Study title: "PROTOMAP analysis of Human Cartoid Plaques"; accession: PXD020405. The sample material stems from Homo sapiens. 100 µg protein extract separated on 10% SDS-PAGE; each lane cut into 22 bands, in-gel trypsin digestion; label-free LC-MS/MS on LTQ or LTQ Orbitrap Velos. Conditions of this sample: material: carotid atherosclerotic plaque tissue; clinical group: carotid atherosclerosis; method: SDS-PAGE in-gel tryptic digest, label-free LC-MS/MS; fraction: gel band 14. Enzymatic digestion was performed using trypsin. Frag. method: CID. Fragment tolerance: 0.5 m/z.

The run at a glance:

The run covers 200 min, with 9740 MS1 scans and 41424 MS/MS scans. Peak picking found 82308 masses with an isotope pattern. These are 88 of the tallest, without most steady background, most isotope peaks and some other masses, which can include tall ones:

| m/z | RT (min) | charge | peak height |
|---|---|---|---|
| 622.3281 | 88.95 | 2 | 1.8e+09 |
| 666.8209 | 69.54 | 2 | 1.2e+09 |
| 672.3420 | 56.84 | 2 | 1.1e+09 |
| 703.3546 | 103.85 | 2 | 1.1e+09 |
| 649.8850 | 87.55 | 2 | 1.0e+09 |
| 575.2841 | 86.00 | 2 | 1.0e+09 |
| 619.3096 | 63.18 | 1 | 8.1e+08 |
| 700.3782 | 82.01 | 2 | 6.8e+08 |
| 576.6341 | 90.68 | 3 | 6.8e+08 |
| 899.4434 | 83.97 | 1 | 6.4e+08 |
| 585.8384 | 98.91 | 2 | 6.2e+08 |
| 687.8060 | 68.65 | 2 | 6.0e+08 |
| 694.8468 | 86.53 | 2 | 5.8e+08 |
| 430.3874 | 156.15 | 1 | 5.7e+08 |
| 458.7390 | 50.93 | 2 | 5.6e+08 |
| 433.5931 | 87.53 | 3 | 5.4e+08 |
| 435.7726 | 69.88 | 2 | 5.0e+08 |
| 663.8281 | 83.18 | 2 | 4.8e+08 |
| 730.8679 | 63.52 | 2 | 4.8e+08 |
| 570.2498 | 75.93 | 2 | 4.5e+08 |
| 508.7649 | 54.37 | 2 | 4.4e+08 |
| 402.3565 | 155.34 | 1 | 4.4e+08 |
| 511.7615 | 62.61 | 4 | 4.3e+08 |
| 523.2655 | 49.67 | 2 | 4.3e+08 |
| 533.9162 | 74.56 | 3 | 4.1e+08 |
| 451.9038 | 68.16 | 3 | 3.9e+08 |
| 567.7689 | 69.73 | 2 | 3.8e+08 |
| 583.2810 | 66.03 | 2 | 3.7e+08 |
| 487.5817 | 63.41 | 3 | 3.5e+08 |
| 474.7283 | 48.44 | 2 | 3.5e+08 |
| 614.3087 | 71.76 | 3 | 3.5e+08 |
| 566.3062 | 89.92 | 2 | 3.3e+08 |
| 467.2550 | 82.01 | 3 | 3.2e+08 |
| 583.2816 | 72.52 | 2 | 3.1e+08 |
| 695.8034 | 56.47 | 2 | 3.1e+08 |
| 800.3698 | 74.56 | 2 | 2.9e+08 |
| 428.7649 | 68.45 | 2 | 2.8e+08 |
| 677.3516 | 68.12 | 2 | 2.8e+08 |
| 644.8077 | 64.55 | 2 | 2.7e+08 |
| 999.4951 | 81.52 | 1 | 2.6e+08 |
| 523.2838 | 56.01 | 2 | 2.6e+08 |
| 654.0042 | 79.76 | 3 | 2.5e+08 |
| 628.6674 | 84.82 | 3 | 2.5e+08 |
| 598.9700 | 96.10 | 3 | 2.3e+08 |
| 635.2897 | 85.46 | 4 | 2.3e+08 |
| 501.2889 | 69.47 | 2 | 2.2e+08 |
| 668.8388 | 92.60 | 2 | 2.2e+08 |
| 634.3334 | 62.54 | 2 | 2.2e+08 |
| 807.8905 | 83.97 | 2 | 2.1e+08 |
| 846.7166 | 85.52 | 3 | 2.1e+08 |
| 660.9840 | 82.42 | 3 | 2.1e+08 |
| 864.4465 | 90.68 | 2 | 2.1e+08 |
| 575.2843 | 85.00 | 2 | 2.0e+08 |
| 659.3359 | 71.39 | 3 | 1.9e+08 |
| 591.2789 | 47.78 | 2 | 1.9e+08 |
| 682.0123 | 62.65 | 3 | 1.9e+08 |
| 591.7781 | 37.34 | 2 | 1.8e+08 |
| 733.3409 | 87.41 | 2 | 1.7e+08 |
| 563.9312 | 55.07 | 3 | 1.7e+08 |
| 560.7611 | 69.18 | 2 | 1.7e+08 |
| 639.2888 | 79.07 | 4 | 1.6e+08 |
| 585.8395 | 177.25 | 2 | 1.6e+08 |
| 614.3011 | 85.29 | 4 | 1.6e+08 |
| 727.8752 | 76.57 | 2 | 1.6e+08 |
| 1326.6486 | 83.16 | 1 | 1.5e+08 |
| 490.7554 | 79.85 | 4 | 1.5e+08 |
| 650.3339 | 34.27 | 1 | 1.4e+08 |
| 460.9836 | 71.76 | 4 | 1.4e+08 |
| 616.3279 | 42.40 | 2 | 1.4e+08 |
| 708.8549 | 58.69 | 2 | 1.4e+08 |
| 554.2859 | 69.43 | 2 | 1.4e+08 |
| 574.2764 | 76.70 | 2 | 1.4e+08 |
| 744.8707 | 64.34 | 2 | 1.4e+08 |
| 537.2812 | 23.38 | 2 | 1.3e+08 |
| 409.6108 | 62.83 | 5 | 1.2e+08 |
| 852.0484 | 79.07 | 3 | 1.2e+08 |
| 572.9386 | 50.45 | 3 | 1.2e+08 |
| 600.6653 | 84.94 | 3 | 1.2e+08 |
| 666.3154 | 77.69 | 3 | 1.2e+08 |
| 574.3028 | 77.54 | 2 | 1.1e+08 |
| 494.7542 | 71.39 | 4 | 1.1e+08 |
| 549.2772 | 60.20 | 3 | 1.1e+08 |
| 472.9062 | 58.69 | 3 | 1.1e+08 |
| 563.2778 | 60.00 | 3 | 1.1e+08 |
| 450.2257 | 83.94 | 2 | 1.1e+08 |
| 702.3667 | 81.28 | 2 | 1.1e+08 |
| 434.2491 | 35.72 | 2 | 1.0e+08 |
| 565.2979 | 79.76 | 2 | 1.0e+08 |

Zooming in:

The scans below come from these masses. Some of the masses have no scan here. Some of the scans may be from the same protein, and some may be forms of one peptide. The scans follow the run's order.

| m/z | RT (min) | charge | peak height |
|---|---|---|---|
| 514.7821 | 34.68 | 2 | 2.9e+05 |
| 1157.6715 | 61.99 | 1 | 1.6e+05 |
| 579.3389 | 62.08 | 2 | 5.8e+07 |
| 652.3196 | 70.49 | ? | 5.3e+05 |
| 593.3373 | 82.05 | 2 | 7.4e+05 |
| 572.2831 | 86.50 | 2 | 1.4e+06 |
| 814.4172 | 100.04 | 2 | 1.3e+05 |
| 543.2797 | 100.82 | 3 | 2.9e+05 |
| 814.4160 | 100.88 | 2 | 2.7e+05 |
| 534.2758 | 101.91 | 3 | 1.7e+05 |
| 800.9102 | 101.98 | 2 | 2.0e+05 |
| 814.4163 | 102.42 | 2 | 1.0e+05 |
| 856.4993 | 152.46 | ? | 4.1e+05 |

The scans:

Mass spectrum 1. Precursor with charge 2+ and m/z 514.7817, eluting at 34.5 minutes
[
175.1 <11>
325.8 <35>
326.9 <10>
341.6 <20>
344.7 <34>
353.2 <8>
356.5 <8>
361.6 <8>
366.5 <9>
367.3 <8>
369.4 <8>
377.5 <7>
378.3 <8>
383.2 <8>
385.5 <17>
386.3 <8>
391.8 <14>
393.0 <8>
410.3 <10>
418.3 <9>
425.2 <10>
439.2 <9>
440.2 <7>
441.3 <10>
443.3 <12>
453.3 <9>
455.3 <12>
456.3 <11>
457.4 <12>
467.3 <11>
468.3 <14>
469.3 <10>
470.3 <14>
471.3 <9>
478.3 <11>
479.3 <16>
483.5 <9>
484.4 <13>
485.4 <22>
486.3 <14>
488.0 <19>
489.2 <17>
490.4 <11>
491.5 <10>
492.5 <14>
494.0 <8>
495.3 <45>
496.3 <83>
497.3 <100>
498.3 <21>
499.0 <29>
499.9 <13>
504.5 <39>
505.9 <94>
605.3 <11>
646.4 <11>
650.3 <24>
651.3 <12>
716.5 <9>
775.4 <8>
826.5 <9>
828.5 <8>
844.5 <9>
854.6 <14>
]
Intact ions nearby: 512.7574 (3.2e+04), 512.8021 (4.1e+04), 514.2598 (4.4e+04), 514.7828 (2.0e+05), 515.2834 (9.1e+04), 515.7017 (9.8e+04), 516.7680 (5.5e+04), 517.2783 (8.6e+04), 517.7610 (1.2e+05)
Ion assignments: 175.1 y1, 418.3 y4, 716.5 y8, 844.5 y9, 378.3 b8++, 854.6 b9, 353.2 b3-NH3, 410.3 b4-NH3, 650.3 b7-H2O, 826.5 y9-H2O or a9, 505.9 parent-H2O++
Match: [Formyl]-RQGGLAGSVR
P(correct): 0.85

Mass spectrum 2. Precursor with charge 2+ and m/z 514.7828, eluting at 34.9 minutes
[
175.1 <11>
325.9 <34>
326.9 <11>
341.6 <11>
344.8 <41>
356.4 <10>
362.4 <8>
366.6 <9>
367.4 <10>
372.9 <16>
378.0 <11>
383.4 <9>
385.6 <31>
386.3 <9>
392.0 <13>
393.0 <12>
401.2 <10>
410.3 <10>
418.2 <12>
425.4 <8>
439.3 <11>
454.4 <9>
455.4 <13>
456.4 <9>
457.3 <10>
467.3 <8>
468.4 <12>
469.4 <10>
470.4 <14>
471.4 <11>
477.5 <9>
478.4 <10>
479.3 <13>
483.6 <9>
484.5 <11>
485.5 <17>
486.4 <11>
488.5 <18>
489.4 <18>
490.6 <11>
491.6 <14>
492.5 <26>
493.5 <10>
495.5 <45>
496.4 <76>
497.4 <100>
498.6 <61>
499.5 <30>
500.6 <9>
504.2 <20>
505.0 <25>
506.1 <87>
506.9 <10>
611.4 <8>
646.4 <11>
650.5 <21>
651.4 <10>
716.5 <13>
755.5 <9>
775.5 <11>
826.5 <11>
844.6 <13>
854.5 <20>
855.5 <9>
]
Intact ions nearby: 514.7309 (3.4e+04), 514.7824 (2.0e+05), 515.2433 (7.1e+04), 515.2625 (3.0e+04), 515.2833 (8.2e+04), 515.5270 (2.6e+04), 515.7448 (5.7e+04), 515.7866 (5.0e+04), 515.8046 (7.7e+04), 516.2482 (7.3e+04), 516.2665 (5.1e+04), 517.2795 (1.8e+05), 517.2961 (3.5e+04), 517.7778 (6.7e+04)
The same precursor as scan 1 and at about the same time. Shared peaks include that scan's b9, y1, y4, y8 and y9.
Ion assignments: 175.1 y1, 418.2 y4, 716.5 y8, 844.6 y9, 611.4 b6, 755.5 b8, 854.5 b9, 401.2 y4-NH3, 410.3 b4-NH3, 650.5 b7-H2O, 506.1 parent-H2O++, 855.5 b9 iso1
Match: [Formyl]-RQGGLAGSVR
P(correct): 0.80

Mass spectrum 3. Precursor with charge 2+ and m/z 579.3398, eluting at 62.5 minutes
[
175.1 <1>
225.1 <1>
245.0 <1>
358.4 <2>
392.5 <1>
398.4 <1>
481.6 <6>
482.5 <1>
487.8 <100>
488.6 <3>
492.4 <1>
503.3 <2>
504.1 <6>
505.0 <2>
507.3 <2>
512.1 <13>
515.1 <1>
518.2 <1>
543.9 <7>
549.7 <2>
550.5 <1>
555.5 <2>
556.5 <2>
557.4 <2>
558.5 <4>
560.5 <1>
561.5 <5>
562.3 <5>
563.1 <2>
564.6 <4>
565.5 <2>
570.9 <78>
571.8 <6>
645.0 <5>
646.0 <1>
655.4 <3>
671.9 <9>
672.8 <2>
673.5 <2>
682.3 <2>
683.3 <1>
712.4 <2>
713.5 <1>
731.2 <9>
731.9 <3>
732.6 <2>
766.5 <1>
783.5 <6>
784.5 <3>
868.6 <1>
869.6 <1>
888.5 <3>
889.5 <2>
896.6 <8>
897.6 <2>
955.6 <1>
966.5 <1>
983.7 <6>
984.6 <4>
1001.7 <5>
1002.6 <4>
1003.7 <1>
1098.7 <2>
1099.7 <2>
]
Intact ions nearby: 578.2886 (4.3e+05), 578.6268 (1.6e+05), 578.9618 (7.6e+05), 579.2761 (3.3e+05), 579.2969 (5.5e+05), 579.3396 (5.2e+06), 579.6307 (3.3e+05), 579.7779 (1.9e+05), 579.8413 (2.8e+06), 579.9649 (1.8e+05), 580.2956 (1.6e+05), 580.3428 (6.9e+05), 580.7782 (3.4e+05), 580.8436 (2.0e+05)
Ion assignments: 673.5 y7, 888.5 y9, 1001.7 y10, 712.4 b7, 783.5 b8, 896.6 b9, 713.5 b7 iso1, 784.5 b8 iso1, 889.5 y9 iso1, 897.6 b9 iso1, 1002.6 y10 iso1
Match: RIQSGLGALSR
P(correct): 0.99

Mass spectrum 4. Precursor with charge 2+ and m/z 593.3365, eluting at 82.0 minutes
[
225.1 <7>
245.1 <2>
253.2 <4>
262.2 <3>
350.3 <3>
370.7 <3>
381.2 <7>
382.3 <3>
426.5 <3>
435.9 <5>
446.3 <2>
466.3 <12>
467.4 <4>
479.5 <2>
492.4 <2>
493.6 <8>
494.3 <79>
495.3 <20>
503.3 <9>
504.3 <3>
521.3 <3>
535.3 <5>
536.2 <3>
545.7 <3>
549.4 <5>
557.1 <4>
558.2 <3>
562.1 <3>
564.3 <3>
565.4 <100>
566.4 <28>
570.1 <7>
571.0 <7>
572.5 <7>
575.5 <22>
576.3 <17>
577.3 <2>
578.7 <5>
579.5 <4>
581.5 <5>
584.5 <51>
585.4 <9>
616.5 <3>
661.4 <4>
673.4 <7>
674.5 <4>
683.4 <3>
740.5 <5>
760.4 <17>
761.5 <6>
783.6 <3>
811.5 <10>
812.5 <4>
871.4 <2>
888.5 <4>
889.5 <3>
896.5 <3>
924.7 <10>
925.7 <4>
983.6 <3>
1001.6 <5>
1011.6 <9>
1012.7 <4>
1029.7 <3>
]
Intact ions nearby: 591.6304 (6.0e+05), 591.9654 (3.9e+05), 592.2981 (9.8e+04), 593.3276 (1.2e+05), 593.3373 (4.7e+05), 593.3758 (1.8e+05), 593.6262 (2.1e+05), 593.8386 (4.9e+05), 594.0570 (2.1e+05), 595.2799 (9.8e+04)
Against scan 3, the neutral mass is about 27.99 Da heavier. Shared peaks include that scan's y7, y9 and y10. Shifted by that mass: scan 3's b7 to 740.5, b8 to 811.5, b9 to 924.7.
Ion assignments: 262.2 y2, 446.3 y4, 503.3 y5, 616.5 y6, 673.4 y7, 760.4 y8, 888.5 y9, 1001.6 y10, 683.4 b6, 740.5 b7, 811.5 b8, 924.7 b9, 1011.6 b10, 245.1 y2-NH3, 871.4 y9-NH3, 896.5 a9, 584.5 parent-H2O++, 504.3 y5 iso1, 674.5 y7 iso1, 761.5 y8 iso1, 812.5 b8 iso1, 889.5 y9 iso1, 925.7 b9 iso1, 1012.7 b10 iso1
Match: [Formyl]-RIQSGLGALSR
P(correct): 0.85

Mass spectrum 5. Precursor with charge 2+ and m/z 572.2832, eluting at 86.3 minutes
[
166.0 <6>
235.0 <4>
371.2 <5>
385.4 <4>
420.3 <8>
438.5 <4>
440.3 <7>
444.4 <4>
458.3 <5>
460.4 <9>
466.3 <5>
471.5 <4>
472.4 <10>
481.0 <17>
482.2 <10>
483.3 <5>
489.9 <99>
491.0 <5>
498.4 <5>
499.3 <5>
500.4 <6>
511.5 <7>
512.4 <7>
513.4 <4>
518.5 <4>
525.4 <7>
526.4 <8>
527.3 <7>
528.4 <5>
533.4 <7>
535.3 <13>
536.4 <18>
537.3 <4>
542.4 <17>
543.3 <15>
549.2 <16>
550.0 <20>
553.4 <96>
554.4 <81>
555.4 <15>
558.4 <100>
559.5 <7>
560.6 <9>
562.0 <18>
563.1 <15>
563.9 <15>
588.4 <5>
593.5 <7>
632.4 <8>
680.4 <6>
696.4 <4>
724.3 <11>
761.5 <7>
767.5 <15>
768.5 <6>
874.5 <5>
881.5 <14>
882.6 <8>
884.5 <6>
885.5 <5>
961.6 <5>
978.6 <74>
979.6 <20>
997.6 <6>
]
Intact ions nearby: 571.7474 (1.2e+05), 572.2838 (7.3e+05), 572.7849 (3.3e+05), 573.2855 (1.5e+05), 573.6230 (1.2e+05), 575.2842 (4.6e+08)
Ion assignments: 420.3 y3, 533.4 y4, 680.4 y5, 767.5 y6, 881.5 y7, 978.6 y8, 489.9 y8++, 166.0 b1, 724.3 b6, 884.5 b7, 997.6 b8, 961.6 y8-NH3, 481.0 y8-H2O++, 593.5 b5-H2O, 696.4 a6, 768.5 y6 iso1, 882.6 y7 iso1
Match: [Formyl]-HPNSFIC[Carbamidomethyl]LK
P(correct): 0.90

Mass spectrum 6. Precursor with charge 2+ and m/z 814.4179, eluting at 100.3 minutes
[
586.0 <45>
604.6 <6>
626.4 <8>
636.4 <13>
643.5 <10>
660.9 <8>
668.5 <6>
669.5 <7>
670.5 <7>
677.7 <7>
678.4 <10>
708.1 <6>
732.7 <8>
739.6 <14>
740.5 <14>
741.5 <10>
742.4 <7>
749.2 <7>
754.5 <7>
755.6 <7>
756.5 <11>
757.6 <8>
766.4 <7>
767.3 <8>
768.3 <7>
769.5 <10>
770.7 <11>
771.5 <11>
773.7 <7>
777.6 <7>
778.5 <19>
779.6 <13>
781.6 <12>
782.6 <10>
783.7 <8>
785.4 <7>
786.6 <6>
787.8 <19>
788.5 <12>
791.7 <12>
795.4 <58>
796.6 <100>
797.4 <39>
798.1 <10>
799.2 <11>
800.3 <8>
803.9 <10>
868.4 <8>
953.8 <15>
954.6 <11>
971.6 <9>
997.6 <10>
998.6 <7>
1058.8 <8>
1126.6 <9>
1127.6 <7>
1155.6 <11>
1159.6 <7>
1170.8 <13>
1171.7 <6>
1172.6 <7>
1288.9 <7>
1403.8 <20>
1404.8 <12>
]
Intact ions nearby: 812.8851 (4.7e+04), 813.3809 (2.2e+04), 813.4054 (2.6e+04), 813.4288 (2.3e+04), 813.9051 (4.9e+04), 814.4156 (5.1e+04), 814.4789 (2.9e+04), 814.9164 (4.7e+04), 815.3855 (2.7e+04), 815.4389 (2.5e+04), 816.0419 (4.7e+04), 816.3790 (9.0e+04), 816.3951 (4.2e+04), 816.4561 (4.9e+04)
Ion assignments: 643.5 y6, 756.5 y7, 971.6 y9, 1058.8 y10, 1159.6 y11, 1288.9 y12, 1403.8 y13, 626.4 y6-NH3, 739.6 y7-NH3, 1404.8 y13 iso1
Match: SHDT[Formyl]TSNTLAQLLAK
P(correct): 0.50
Runners-up: [Formyl]-SHDTTSNTLAQLLAK, probability 0.15; SHDTTS[Formyl]NTLAQLLAK, probability 0.10; SHDTT[Formyl]SNTLAQLLAK, probability 0.10

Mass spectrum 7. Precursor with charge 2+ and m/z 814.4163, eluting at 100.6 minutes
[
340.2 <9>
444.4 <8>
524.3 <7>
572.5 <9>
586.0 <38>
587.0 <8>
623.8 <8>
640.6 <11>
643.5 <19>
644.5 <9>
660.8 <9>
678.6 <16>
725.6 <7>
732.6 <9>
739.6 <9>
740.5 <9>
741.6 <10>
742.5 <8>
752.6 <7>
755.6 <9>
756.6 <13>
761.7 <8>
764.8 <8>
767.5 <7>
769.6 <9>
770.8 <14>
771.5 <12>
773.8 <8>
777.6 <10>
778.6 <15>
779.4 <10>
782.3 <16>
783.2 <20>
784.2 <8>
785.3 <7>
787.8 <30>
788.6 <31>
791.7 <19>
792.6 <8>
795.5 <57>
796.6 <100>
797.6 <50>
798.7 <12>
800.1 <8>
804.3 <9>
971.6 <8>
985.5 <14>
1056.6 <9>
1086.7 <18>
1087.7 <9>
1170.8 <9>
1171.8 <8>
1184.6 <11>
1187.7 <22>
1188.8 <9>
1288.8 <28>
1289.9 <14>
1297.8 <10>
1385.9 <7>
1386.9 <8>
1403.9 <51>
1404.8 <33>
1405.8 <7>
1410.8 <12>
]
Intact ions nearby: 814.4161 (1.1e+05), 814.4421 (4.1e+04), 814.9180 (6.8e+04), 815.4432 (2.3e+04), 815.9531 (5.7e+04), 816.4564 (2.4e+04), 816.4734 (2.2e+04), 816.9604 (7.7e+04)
Ion assignments: 444.4 y4, 572.5 y5, 643.5 y6, 756.6 y7, 971.6 y9, 1086.7 y10, 1187.7 y11, 1288.8 y12, 1403.9 y13, 340.2 b3, 985.5 b9, 1056.6 b10, 1184.6 b11, 1297.8 b12, 1410.8 b13, 741.6 b14++, 1385.9 y13-H2O, 524.3 b5-H2O, 644.5 y6 iso1, 1087.7 y10 iso1, 1188.8 y11 iso1, 1289.9 y12 iso1, 1404.8 y13 iso1
Match: SHDTTS[Formyl]NTLAQLLAK
P(correct): 0.90

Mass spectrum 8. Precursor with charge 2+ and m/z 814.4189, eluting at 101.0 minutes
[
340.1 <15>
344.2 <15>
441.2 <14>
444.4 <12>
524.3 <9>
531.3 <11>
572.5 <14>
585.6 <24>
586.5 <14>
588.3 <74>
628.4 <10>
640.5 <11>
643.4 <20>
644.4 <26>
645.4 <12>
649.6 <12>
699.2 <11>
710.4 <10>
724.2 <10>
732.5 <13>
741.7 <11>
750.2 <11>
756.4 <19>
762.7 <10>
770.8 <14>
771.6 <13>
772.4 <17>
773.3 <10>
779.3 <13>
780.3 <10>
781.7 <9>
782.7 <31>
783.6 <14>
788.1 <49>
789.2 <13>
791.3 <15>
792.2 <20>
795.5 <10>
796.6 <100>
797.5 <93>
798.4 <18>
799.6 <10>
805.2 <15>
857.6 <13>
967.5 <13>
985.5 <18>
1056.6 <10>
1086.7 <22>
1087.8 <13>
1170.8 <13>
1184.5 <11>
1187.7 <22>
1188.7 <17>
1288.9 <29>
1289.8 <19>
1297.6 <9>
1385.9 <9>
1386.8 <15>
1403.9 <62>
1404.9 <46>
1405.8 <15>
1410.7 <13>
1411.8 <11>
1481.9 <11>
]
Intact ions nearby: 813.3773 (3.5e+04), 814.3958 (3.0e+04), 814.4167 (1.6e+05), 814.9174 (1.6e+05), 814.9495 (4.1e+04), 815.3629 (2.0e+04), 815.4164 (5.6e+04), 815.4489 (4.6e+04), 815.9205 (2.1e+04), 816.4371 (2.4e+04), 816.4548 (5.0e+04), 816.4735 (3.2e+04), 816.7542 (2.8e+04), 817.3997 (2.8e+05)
The same precursor as scan 7 and at about the same time. The peaks in common include scan 7's y4, y5, y6, y7, y10, y11, y12 and y13.
Ion assignments: 444.4 y4, 572.5 y5, 643.4 y6, 756.4 y7, 857.6 y8, 1086.7 y10, 1187.7 y11, 1288.9 y12, 1403.9 y13, 340.1 b3, 441.2 b4, 985.5 b9, 1056.6 b10, 1184.5 b11, 1297.6 b12, 1410.7 b13, 1481.9 b14, 1386.8 y13-NH3, 524.3 b5-H2O, 967.5 b9-H2O, 1087.8 y10 iso1, 1188.7 y11 iso1, 1289.8 y12 iso1, 1404.9 y13 iso1, 1411.8 b13 iso1
Match: SHDTTS[Formyl]NTLAQLLAK
P(correct): 0.85

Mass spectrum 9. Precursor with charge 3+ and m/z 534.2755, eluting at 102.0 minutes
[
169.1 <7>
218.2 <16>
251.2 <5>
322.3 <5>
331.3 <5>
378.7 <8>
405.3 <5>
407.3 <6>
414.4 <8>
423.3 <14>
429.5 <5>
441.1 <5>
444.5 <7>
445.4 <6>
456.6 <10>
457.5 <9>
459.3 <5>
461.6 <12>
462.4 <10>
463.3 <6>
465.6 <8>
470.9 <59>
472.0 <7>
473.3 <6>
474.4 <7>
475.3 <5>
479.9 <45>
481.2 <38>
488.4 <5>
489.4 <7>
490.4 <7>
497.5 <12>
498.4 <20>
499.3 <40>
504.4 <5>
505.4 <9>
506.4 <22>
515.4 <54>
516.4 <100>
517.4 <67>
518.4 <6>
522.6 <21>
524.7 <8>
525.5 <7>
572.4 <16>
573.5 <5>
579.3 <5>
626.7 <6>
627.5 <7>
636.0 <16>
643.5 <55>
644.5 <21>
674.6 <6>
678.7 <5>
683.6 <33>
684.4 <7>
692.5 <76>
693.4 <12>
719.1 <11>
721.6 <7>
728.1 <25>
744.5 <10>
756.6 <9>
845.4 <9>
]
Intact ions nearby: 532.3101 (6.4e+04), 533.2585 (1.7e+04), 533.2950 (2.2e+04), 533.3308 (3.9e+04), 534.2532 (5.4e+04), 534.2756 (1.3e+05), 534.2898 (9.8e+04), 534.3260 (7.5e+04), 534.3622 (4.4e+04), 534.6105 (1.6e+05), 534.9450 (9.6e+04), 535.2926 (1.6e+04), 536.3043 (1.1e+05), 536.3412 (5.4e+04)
Relative to scan 7, this peptide measures about 27.01 Da lighter. Recurring here: scan 7's y4, y5, y6 and y7. Moved by the same mass, divided by the ion's charge: that scan's b14++ to 728.1.
Ion assignments: 218.2 y2, 331.3 y3, 444.5 y4, 572.4 y5, 643.5 y6, 756.6 y7, 429.5 y8++, 505.4 y14+++, 744.5 b7, 845.4 b8, 479.9 b9++, 515.4 b10++, 579.3 b11++, 636.0 b12++, 692.5 b13++, 728.1 b14++, 470.9 b9-H2O++, 506.4 b10-H2O++, 683.6 b13-H2O++, 719.1 b14-H2O++, 423.3 b8++ or b4-H2O, 573.5 y5 iso1, 644.5 y6 iso1
Match: SHDTTSN[Deamidated]TLAQLLAK
P(correct): 0.90

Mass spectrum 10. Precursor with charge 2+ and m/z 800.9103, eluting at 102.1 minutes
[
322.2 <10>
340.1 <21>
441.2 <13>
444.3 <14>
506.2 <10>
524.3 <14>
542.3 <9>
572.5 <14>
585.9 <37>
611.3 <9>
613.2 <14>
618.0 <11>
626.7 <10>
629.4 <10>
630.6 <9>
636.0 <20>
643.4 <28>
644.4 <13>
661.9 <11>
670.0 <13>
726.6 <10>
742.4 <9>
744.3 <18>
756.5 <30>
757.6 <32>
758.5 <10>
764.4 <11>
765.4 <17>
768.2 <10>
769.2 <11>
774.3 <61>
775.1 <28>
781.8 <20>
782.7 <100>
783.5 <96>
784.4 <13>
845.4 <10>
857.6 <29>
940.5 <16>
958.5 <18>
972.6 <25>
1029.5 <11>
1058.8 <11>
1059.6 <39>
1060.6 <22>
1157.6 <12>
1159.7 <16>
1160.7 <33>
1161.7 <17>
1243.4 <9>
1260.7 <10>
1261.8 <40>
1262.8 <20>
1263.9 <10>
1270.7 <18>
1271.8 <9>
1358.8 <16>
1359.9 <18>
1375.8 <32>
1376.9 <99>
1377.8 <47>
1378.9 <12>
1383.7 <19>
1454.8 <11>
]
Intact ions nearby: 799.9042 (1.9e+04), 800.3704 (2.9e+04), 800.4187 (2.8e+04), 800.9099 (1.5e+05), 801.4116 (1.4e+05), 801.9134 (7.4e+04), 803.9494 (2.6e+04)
The same neutral mass as scan 9, at another charge and at about the same time. Recurring here: that scan's b7, b8, b12++, y4, y5, y6 and y7.
Ion assignments: 444.3 y4, 572.5 y5, 643.4 y6, 756.5 y7, 857.6 y8, 972.6 y9, 1059.6 y10, 1160.7 y11, 1261.8 y12, 1376.9 y13, 757.6 y14++, 340.1 b3, 441.2 b4, 542.3 b5, 629.4 b6, 744.3 b7, 845.4 b8, 958.5 b9, 1029.5 b10, 1157.6 b11, 1270.7 b12, 636.0 b12++, 1383.7 b13, 1454.8 b14, 1358.8 y13-H2O, 322.2 b3-H2O, 524.3 b5-H2O, 611.3 b6-H2O, 940.5 b9-H2O, 644.4 y6 iso1, 1060.6 y10 iso1, 1161.7 y11 iso1, 1262.8 y12 iso1, 1271.8 b12 iso1, 1377.8 y13 iso1
Match: SHDTTSN[Deamidated]TLAQLLAK
P(correct): 0.99

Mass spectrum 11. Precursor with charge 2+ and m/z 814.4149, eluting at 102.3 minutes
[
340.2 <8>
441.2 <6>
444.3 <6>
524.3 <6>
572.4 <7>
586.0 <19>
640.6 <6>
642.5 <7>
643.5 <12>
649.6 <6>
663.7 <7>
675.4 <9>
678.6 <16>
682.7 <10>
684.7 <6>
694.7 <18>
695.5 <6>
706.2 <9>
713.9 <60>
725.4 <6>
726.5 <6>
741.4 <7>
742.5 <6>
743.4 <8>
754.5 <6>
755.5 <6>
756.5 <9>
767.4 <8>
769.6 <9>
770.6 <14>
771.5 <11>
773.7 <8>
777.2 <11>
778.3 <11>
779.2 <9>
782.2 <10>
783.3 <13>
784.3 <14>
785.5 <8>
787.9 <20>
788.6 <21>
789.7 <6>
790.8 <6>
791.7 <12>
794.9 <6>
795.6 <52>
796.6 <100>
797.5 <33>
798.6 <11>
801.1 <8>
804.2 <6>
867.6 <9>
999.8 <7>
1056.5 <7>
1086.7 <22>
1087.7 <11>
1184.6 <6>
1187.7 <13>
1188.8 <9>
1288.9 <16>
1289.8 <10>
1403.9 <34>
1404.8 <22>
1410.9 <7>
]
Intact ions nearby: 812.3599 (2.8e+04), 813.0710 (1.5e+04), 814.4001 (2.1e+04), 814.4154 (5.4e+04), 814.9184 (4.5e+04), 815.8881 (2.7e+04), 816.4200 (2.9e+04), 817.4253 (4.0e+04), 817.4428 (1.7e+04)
The same precursor as scan 7, but 2 min later. A modification may sit on another residue here, which would move the fragments between the two sites. Recurring here: that scan's y4, y5, y6, y7, y10, y11, y12 and y13.
Ion assignments: 444.3 y4, 572.4 y5, 643.5 y6, 756.5 y7, 999.8 y9, 1086.7 y10, 1187.7 y11, 1288.9 y12, 1403.9 y13, 340.2 b3, 441.2 b4, 743.4 b7, 1056.5 b10, 1184.6 b11, 1410.9 b13, 706.2 b13++, 867.6 y8-H2O, 524.3 b5-H2O, 725.4 b7-H2O, 1087.7 y10 iso1, 1188.8 y11 iso1, 1289.8 y12 iso1, 1404.8 y13 iso1
Match: SHDTTSNT[Formyl]LAQLLAK
P(correct): 0.80
Runners-up: SHDTTS[Formyl]NTLAQLLAK, probability 0.10

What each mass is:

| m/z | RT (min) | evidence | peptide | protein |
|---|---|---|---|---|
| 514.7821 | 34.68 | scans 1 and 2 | [Formyl]-RQGGLAGSVR | CAVIN3 |
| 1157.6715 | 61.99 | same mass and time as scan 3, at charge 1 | RIQSGLGALSR | CAVIN3 |
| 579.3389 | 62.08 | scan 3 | RIQSGLGALSR | CAVIN3 |
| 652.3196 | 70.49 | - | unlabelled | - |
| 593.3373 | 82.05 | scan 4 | [Formyl]-RIQSGLGALSR | CAVIN3 |
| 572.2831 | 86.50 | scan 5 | [Formyl]-HPNSFIC[Carbamidomethyl]LK | OGN |
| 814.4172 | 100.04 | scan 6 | SHDT[Formyl]TSNTLAQLLAK (site uncertain) | CAVIN3 |
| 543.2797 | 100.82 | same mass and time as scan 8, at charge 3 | SHDTTS[Formyl]NTLAQLLAK | CAVIN3 |
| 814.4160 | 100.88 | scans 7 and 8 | SHDTTS[Formyl]NTLAQLLAK | CAVIN3 |
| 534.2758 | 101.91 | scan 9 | SHDTTSN[Deamidated]TLAQLLAK | CAVIN3 |
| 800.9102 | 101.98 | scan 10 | SHDTTSN[Deamidated]TLAQLLAK | CAVIN3 |
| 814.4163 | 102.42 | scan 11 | SHDTTSNT[Formyl]LAQLLAK (site uncertain) | CAVIN3 |
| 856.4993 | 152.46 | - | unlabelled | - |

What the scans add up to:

- Scans 1, 3, 4, 6, 7, 8, 9, 10 and 11: 3 peptides of Caveolae-associated protein 3 (CAVIN3, Q969G5). These scans cover residues 49-84 of its 261 residues. Scan 2 may belong here too.